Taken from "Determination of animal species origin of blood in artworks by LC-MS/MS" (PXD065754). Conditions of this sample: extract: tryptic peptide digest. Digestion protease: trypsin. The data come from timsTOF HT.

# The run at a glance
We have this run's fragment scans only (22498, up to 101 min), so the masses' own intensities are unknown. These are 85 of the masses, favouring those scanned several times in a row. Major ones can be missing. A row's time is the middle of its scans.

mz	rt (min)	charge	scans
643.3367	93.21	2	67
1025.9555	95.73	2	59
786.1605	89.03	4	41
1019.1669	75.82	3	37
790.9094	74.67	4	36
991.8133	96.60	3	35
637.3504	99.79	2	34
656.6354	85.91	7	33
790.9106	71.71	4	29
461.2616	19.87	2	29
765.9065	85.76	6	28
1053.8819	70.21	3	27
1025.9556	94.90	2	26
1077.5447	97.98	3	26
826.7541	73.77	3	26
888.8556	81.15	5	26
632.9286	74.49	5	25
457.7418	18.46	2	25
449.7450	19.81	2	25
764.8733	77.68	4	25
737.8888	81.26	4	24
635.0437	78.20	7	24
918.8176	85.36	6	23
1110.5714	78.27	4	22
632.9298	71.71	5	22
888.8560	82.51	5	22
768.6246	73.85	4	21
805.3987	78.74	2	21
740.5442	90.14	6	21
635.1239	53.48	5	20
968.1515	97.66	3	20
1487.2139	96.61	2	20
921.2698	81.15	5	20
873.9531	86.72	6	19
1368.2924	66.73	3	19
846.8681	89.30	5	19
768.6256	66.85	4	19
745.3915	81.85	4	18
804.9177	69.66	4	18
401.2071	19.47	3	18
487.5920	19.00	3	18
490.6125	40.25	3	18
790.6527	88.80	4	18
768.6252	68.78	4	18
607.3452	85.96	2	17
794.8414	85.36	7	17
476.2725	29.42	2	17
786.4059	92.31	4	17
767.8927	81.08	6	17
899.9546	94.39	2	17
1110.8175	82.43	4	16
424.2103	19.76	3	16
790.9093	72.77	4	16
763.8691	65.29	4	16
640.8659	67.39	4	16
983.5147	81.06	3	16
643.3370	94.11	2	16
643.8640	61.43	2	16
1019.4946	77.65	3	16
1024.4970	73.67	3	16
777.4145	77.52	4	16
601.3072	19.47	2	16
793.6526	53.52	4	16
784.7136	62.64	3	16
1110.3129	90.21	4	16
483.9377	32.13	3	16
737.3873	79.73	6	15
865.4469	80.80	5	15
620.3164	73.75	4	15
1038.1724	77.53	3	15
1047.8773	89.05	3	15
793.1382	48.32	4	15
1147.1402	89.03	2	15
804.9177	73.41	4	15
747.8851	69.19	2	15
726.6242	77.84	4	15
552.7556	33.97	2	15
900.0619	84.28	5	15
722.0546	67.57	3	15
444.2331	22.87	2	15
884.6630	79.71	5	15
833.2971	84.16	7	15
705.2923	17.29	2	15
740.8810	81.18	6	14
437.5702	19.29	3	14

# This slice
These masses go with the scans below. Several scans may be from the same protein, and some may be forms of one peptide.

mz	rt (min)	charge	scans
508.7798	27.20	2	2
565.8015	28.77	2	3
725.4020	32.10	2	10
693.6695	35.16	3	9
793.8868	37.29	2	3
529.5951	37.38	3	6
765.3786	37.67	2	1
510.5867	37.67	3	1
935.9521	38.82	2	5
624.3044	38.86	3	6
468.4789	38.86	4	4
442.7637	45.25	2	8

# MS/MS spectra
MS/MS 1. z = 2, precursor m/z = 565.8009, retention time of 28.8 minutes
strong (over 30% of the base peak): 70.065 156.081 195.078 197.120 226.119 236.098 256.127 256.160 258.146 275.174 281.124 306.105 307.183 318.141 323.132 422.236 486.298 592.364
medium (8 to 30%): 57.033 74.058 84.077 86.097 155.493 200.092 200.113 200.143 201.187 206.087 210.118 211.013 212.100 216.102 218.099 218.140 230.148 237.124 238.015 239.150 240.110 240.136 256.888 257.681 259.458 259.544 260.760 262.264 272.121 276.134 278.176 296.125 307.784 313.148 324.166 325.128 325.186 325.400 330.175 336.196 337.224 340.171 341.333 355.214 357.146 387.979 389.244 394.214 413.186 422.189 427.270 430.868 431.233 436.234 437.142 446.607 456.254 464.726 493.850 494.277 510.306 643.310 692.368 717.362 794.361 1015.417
Putative peptide: unidentified

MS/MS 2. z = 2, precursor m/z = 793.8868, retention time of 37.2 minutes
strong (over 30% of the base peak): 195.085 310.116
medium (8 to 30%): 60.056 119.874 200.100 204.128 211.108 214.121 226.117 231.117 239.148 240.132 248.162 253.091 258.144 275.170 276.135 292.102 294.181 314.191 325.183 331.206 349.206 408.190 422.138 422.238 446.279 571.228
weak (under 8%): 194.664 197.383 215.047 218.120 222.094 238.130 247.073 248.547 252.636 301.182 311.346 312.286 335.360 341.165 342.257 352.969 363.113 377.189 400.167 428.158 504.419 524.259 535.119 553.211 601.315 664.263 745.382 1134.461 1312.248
Putative peptide: GHDFNPQVQAAFQK
Posterior probability: 65%
Also possible: something unlisted (prob. 35%)
Fragment assignments:
mz,ion
275.170,y(2)+
422.238,y(3)+
195.085,b(2)+
310.116,b(3)+
571.228,b(5)+
258.144,y(2)-NH3+
292.102,b(3)-H2O+
553.211,b(5)-H2O+
325.183,internal PQV

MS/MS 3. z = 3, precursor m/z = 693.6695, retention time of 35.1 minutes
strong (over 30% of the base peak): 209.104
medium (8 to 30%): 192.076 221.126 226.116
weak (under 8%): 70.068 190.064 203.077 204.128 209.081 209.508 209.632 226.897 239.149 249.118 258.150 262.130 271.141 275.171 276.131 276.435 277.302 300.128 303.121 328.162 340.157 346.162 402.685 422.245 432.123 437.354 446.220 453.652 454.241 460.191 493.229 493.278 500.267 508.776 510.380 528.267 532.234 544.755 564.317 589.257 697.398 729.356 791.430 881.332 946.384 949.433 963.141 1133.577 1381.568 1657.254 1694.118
Putative peptide: AHHFGHDFNPQVQAAFQK
Posterior probability: 99%
Fragment assignments:
mz,ion
275.171,y(2)+
422.245,y(3)+
493.278,y(4)+
564.317,y(5)+
791.430,y(7)+
508.776,y(9)++
209.104,b(2)+
346.162,b(3)+
493.229,b(4)+
532.234,b(9)++
500.267,y(9)-NH3++
271.141,internal QAA
70.068,immonium P

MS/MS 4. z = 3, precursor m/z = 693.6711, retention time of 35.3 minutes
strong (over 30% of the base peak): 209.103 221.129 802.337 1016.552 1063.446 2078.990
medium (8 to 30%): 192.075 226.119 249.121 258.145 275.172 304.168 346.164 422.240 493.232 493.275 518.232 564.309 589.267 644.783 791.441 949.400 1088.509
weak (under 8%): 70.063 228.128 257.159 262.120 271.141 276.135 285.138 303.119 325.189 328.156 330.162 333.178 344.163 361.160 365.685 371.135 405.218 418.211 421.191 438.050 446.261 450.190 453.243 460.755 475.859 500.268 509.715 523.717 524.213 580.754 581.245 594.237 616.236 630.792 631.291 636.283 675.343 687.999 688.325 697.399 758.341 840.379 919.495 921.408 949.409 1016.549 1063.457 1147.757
Same precursor as scan 3 and at about the same time. Recurring here: that scan's b(2)+, b(3)+, b(4)+, y(2)+, y(3)+, y(4)+, y(5)+ and y(7)+.
Putative peptide: AHHFGHDFNPQVQAAFQK
Posterior probability: 99%
Fragment assignments:
mz,ion
275.172,y(2)+
422.240,y(3)+
493.275,y(4)+
564.309,y(5)+
791.441,y(7)+
919.495,y(8)+
1016.552,y(9)+
209.103,b(2)+
346.164,b(3)+
493.232,b(4)+
344.163,b(6)++
802.337,b(7)+
949.409,b(8)+
1063.446,b(9)+
580.754,b(10)++
644.783,b(11)++
758.341,b(13)++
257.159,y(2)-H2O+
258.145,y(2)-NH3+
405.218,y(3)-NH3+
675.343,y(6)-NH3+
500.268,y(9)-NH3++
688.325,y(12)-NH3++
328.156,b(3)-H2O+
523.717,b(9)-NH3++
921.408,a(8)+
687.999,prec-NH3+++
2078.990,prec+
226.119,internal PQ
262.120,internal FN
271.141,internal QAA
276.135,internal FQ
325.189,internal PQV
418.211,internal QAAF
453.243,internal PQVQ
70.063,immonium P

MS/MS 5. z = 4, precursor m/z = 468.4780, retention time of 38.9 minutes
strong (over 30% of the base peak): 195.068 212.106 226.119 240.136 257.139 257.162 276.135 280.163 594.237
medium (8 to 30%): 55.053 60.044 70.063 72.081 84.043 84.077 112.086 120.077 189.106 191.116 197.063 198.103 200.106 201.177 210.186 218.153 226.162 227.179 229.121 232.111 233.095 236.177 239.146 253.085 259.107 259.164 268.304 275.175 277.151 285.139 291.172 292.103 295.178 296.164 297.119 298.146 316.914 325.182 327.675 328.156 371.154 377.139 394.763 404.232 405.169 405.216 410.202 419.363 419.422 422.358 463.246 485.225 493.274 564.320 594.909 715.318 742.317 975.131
Putative peptide: none found

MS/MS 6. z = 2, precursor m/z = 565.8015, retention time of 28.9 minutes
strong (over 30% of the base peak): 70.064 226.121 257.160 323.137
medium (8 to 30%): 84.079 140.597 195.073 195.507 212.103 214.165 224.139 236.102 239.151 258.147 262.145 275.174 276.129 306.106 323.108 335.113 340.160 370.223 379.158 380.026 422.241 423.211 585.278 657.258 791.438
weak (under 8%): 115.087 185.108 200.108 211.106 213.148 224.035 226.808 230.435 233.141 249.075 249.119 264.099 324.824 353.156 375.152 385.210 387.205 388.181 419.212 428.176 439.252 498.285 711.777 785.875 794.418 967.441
Relative to scan 3, this peptide measures about 948.40 Da lighter. Recurring here: that scan's y(2)+, y(3)+ and y(7)+.
Putative peptide: NPQVQAAFQK
Posterior probability: 50%
Also possible: something unlisted (prob. 50%)
Fragment assignments:
mz,ion
275.174,y(2)+
422.241,y(3)+
791.438,y(7)+
212.103,b(2)+
340.160,b(3)+
257.160,y(2)-H2O+
258.147,y(2)-NH3+
195.073,b(2)-NH3+
323.137,b(3)-NH3+
70.064,immonium P

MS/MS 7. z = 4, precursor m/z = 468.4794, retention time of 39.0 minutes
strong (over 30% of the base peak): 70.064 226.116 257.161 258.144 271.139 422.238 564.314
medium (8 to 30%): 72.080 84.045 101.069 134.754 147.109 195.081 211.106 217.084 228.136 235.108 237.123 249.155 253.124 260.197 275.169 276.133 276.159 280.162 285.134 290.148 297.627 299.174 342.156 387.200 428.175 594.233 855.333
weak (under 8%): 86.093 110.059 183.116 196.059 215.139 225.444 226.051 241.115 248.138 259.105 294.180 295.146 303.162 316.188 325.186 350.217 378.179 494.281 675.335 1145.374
Against scan 3, this peptide measures about 208.10 Da lighter. The peaks in common include scan 3's y(2)+, y(3)+ and y(5)+. Moved by the same mass, divided by the ion's charge: scan 3's b(4)+ to 285.134 (b(2)+ here), b(9)++ to 428.175 (b(7)++ here).
Putative peptide: HFGHDFNPQVQAAFQK
Posterior probability: 90%
Fragment assignments:
mz,ion
275.169,y(2)+
422.238,y(3)+
564.314,y(5)+
285.134,b(2)+
342.156,b(3)+
594.233,b(5)+
297.627,b(5)++
428.175,b(7)++
257.161,y(2)-H2O+
258.144,y(2)-NH3+
675.335,y(6)-NH3+
226.116,internal PQ
248.138,internal FQ-CO
271.139,internal QAA
276.133,internal FQ
290.148,internal AAF
325.186,internal PQV
70.064,immonium P
72.080,immonium V
84.045,immonium Q-NH3

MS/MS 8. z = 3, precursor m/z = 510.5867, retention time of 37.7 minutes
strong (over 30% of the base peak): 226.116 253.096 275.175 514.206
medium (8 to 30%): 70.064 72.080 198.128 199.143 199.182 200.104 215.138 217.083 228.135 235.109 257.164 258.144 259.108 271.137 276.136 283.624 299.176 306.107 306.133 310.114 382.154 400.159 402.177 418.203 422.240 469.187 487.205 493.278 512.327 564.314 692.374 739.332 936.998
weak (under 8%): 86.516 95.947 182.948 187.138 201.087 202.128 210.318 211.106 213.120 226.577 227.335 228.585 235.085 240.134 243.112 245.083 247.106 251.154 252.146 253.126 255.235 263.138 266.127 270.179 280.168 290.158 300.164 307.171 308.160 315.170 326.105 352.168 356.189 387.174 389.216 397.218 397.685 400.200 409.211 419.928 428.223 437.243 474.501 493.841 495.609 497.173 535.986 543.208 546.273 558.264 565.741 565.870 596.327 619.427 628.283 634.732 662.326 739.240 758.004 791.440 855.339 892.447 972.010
Compared with scan 7, the neutral mass is about 341.15 Da lighter. Recurring here: that scan's y(2)+, y(3)+ and y(5)+.
Putative peptide: HDFNPQVQAAFQK
Posterior probability: 99%
Fragment assignments:
mz,ion
275.175,y(2)+
422.240,y(3)+
493.278,y(4)+
564.314,y(5)+
692.374,y(6)+
791.440,y(7)+
253.096,b(2)+
400.159,b(3)+
514.206,b(4)+
306.133,b(5)++
257.164,y(2)-H2O+
258.144,y(2)-NH3+
235.085,b(2)-H2O+
382.154,b(3)-H2O+
70.064,immonium P
72.080,immonium V

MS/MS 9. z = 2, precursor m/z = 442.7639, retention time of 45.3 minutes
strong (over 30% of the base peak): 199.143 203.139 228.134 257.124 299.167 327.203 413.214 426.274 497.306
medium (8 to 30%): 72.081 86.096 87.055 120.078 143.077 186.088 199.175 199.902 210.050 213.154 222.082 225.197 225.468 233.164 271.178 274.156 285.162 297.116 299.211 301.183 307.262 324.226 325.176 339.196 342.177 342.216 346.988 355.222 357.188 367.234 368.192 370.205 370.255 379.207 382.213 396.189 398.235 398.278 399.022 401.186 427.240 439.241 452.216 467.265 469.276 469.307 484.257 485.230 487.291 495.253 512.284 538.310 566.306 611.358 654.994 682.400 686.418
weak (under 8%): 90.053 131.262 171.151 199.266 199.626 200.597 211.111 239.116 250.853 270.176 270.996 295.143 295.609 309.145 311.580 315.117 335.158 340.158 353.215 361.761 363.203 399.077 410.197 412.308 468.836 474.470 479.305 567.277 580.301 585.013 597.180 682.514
Putative peptide: VVAGVANALA
Posterior probability: 99%
Fragment assignments:
mz,ion
203.139,y(2)+
199.143,b(2)+
270.176,b(3)+
327.203,b(4)+
426.274,b(5)+
497.306,b(6)+
611.358,b(7)+
682.400,b(8)+
370.205,y(4)-H2O+
479.305,b(6)-H2O+
171.151,a(2)+
398.278,a(5)+
228.134,internal VAG
257.124,internal ANA
342.177,internal GVAN
72.081,immonium V
86.096,immonium L/I
87.055,immonium N

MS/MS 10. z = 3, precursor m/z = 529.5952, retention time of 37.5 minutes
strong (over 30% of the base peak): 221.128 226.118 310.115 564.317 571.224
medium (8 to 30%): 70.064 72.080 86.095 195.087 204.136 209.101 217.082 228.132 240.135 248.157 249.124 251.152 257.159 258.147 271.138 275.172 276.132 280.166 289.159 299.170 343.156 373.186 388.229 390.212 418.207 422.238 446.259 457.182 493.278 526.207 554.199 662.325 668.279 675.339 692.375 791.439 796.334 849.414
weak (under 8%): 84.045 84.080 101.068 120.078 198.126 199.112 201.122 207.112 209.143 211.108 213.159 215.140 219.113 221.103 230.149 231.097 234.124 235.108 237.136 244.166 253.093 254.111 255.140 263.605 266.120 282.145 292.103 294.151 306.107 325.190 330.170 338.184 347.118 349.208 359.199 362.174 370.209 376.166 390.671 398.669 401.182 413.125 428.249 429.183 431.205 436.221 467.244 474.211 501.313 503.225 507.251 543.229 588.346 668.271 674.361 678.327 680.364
Relative to scan 8, the neutral mass is about 57.03 Da heavier. The peaks in common include scan 8's y(2)+, y(3)+, y(4)+, y(5)+, y(6)+ and y(7)+. Shifted by that mass: scan 8's b(2)+ to 310.115 (b(3)+ here), b(3)+ to 457.182 (b(4)+ here), b(4)+ to 571.224 (b(5)+ here).
Putative peptide: GHDFNPQVQAAFQK
Posterior probability: 99%
Fragment assignments:
mz,ion
275.172,y(2)+
422.238,y(3)+
493.278,y(4)+
564.317,y(5)+
692.375,y(6)+
791.439,y(7)+
195.087,b(2)+
310.115,b(3)+
457.182,b(4)+
571.224,b(5)+
668.279,b(6)+
796.334,b(7)+
398.669,b(7)++
257.159,y(2)-H2O+
258.147,y(2)-NH3+
675.339,y(6)-NH3+
292.103,b(3)-H2O+
554.199,b(5)-NH3+
503.225,b(9)-H2O++
543.229,a(5)+
271.138,internal QAA
299.170,internal VQA
370.209,internal VQAA
418.207,internal QAAF
70.064,immonium P
72.080,immonium V
84.045,immonium Q-NH3
84.080,immonium K-NH3
120.078,immonium F

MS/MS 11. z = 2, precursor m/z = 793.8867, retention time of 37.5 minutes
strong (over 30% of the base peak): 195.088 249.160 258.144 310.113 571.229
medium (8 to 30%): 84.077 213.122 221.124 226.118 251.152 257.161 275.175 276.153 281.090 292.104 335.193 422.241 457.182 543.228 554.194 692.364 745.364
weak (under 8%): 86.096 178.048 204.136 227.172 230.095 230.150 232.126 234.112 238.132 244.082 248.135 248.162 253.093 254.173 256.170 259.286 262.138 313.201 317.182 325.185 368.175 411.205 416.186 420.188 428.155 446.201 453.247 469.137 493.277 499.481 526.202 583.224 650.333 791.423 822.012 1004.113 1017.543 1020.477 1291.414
The same neutral mass as scan 10, at another charge and at about the same time. Shared peaks include that scan's b(2)+, b(3)+, b(4)+, b(5)+, y(2)+, y(3)+, y(4)+ and y(6)+.
Putative peptide: GHDFNPQVQAAFQK
Posterior probability: 99%
Fragment assignments:
mz,ion
275.175,y(2)+
422.241,y(3)+
493.277,y(4)+
692.364,y(6)+
195.088,b(2)+
310.113,b(3)+
457.182,b(4)+
571.229,b(5)+
257.161,y(2)-H2O+
258.144,y(2)-NH3+
292.104,b(3)-H2O+
554.194,b(5)-NH3+
543.228,a(5)+
226.118,internal PQ
253.093,internal HD
325.185,internal PQV
453.247,internal PQVQ

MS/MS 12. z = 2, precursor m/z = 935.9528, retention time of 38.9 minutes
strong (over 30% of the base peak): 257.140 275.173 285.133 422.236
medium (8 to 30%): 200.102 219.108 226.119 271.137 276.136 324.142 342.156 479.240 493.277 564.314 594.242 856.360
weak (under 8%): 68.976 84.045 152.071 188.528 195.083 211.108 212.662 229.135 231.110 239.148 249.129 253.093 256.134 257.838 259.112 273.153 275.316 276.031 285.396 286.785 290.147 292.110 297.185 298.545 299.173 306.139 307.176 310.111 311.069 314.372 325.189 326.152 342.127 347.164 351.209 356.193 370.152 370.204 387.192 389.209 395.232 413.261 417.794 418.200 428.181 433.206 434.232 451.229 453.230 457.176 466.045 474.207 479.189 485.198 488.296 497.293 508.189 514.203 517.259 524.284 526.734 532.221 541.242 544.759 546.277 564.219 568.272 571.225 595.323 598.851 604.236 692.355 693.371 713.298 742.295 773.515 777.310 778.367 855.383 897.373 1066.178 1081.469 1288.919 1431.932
The same neutral mass and time as scan 7, whose b(2)+, b(3)+, b(5)+, b(7)++, y(2)+, y(3)+ and y(5)+ recur. So this is probably the same peptide, though this scan can't settle it alone.
Putative peptide: unknown

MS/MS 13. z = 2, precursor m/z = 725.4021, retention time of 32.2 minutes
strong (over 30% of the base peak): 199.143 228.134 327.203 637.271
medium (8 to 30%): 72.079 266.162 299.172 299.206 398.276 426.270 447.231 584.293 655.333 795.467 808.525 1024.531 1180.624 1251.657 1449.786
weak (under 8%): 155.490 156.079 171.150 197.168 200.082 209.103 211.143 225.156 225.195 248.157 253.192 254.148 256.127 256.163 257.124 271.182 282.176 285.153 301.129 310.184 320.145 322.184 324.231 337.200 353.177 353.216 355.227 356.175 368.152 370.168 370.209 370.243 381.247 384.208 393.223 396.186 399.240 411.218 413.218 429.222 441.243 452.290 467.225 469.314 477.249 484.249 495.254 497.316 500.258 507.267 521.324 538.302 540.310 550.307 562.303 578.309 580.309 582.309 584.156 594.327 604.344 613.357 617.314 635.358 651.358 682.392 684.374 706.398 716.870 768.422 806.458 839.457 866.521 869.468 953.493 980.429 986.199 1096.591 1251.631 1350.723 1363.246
Relative to scan 9, this peptide measures about 565.28 Da heavier. Recurring here: scan 9's b(2)+, b(4)+, b(5)+, b(6)+ and b(8)+. Shifted by that mass: that scan's y(2)+ to 768.422 (y(6)+ here).
Putative peptide: VVAGVANALAHKYH
Posterior probability: 99%
Fragment assignments:
mz,ion
156.079,y(1)+
447.231,y(3)+
584.293,y(4)+
655.333,y(5)+
768.422,y(6)+
839.457,y(7)+
953.493,y(8)+
477.249,y(8)++
1024.531,y(9)+
562.303,y(10)++
1180.624,y(11)+
1251.657,y(12)+
1350.723,y(13)+
199.143,b(2)+
327.203,b(4)+
426.270,b(5)+
497.316,b(6)+
682.392,b(8)+
795.467,b(9)+
866.521,b(10)+
301.129,y(2)-H2O+
429.222,y(3)-H2O+
582.309,y(11)-NH3++
594.327,b(7)-NH3+
171.150,a(2)+
299.206,a(4)+
398.276,a(5)+
469.314,a(6)+
1449.786,prec+
209.103,internal AH
228.134,internal VAG
256.163,internal ALA
257.124,internal ANA
266.162,internal HK
285.153,internal VAN
299.172,internal NAL
322.184,internal LAH
337.200,internal AHK
370.209,internal ANAL
393.223,internal ALAH
500.258,internal AHKY
72.079,immonium V

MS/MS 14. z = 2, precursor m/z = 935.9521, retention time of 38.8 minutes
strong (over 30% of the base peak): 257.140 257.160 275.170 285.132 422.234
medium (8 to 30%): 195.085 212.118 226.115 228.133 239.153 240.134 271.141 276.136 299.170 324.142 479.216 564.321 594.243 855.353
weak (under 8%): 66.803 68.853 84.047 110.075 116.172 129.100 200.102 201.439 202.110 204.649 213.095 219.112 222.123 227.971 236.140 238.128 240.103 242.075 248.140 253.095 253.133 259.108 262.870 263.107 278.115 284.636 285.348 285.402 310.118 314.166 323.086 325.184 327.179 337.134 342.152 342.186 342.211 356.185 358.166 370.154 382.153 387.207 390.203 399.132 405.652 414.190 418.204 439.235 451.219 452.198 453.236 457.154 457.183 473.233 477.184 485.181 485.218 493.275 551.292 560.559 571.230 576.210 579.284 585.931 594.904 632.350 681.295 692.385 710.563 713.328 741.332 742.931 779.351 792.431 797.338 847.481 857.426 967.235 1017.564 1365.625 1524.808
The same neutral mass as scan 7, in a different charge state and at about the same time. Shared peaks include scan 7's b(2)+, b(3)+, b(5)+, y(2)+, y(3)+ and y(5)+.
Putative peptide: HFGHDFNPQVQAAFQK
Posterior probability: 99%
Fragment assignments:
mz,ion
275.170,y(2)+
422.234,y(3)+
493.275,y(4)+
564.321,y(5)+
692.385,y(6)+
285.132,b(2)+
342.152,b(3)+
479.216,b(4)+
594.243,b(5)+
855.353,b(7)+
129.100,y(1)-H2O+
257.160,y(2)-H2O+
324.142,b(3)-H2O+
681.295,b(12)-NH3++
257.140,a(2)+
314.166,a(3)+
451.219,a(4)+
195.085,internal GH
200.102,internal QA
219.112,internal AF
228.133,internal QV
248.140,internal FQ-CO
253.095,internal HD
271.141,internal QAA
276.136,internal FQ
299.170,internal VQA
325.184,internal PQV
418.204,internal QAAF
457.183,internal FGHD

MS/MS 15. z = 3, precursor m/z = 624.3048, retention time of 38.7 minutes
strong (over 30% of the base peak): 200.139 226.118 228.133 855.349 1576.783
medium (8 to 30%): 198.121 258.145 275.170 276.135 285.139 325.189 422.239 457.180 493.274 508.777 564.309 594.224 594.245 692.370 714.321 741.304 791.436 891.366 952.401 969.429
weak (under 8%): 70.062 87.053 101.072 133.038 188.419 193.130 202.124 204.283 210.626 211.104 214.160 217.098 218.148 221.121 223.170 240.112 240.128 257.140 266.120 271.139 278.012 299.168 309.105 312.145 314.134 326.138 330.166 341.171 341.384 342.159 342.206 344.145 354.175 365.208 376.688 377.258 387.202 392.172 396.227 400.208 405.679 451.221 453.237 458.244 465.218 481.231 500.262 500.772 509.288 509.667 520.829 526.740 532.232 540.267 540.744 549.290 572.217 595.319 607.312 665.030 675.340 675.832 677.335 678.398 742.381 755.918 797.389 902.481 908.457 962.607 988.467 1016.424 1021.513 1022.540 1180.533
The same neutral mass as scan 14, in a different charge state and at about the same time. Recurring here: that scan's b(3)+, b(5)+, b(7)+, y(2)+, y(3)+, y(4)+, y(5)+ and y(6)+.
Putative peptide: HFGHDFNPQVQAAFQK
Posterior probability: 99%
Fragment assignments:
mz,ion
275.170,y(2)+
422.239,y(3)+
493.274,y(4)+
564.309,y(5)+
692.370,y(6)+
791.436,y(7)+
396.227,y(7)++
508.777,y(9)++
285.139,b(2)+
342.159,b(3)+
240.112,b(4)++
594.245,b(5)+
741.304,b(6)+
855.349,b(7)+
952.401,b(8)+
540.744,b(9)++
258.145,y(2)-NH3+
675.340,y(6)-NH3+
902.481,y(8)-NH3+
500.262,y(9)-NH3++
532.232,b(9)-NH3++
257.140,a(2)+
271.139,internal QAA
299.168,internal VQA
457.180,internal FGHD
595.319,internal PQVQAA
101.072,immonium Q

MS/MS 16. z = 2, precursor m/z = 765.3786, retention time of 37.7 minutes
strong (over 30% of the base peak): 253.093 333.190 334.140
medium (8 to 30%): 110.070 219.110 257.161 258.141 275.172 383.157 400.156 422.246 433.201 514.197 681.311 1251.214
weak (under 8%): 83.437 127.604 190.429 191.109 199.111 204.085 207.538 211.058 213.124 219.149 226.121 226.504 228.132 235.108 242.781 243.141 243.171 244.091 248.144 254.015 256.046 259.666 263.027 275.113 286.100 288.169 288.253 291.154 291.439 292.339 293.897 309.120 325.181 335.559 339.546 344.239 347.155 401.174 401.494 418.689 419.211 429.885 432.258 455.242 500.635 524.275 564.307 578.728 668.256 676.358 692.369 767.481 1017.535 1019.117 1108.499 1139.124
The same neutral mass as scan 8, in a different charge state and at about the same time. Shared peaks include that scan's b(2)+, b(3)+, b(4)+, y(2)+, y(3)+, y(5)+ and y(6)+.
Putative peptide: HDFNPQVQAAFQK
Posterior probability: 99%
Fragment assignments:
mz,ion
275.172,y(2)+
422.246,y(3)+
564.307,y(5)+
692.369,y(6)+
253.093,b(2)+
400.156,b(3)+
514.197,b(4)+
1108.499,b(10)+
257.161,y(2)-H2O+
258.141,y(2)-NH3+
524.275,internal PQVQA
110.070,immonium H

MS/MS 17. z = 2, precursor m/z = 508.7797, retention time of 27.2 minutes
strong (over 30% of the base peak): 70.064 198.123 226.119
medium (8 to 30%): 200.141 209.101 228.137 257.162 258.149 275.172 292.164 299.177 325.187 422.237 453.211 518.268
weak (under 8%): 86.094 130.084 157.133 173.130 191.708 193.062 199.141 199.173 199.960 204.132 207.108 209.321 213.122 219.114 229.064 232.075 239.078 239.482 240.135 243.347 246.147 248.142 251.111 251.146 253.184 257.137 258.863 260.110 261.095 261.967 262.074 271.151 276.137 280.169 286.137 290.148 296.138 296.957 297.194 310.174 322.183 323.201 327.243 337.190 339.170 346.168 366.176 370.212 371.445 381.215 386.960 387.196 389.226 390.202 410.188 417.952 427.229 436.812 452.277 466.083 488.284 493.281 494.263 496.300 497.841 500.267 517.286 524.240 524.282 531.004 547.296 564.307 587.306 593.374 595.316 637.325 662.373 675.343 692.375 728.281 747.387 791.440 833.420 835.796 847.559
Compared with scan 8, this peptide measures about 513.19 Da lighter. Recurring here: scan 8's y(2)+, y(3)+, y(4)+, y(5)+, y(6)+ and y(7)+.
Putative peptide: PQVQAAFQK
Posterior probability: 99%
Fragment assignments:
mz,ion
275.172,y(2)+
422.237,y(3)+
493.281,y(4)+
564.307,y(5)+
692.375,y(6)+
791.440,y(7)+
226.119,b(2)+
325.187,b(3)+
524.282,b(5)+
595.316,b(6)+
257.162,y(2)-H2O+
258.149,y(2)-NH3+
547.296,y(5)-NH3+
675.343,y(6)-NH3+
198.123,a(2)+
297.194,a(3)+
500.267,prec-NH3++
200.141,internal QV-CO
219.114,internal AF
228.137,internal QV
290.148,internal AAF
427.229,internal QVQA
70.064,immonium P

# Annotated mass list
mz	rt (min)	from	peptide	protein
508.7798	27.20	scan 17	PQVQAAFQK	HBB (or a close relative)
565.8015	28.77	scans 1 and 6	NPQVQAAFQK (uncertain)	HBB (or a close relative), if the peptide is right
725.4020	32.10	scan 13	VVAGVANALAHKYH	HBB (or a close relative)
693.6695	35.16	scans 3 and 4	AHHFGHDFNPQVQAAFQK	HBB (or a close relative)
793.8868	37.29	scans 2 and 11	GHDFNPQVQAAFQK	HBB (or a close relative)
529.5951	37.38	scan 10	GHDFNPQVQAAFQK	HBB (or a close relative)
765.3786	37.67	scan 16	HDFNPQVQAAFQK	HBB (or a close relative)
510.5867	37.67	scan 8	HDFNPQVQAAFQK	HBB (or a close relative)
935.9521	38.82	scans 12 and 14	HFGHDFNPQVQAAFQK	HBB (or a close relative)
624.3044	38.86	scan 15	HFGHDFNPQVQAAFQK	HBB (or a close relative)
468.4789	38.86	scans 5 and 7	HFGHDFNPQVQAAFQK	HBB (or a close relative)
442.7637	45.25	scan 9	VVAGVANALA	HBB (or a close relative)

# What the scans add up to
- Scans 3, 4, 7, 8, 9, 10, 11, 13, 14, 15, 16 and 17: 7 peptides of Hemoglobin subunit beta-A/B (HBB, P07412). These scans cover residues 115-146 of its 146 residues. 2 of the peptides could also come from a close relative. Scans 2 and 6 may belong here too.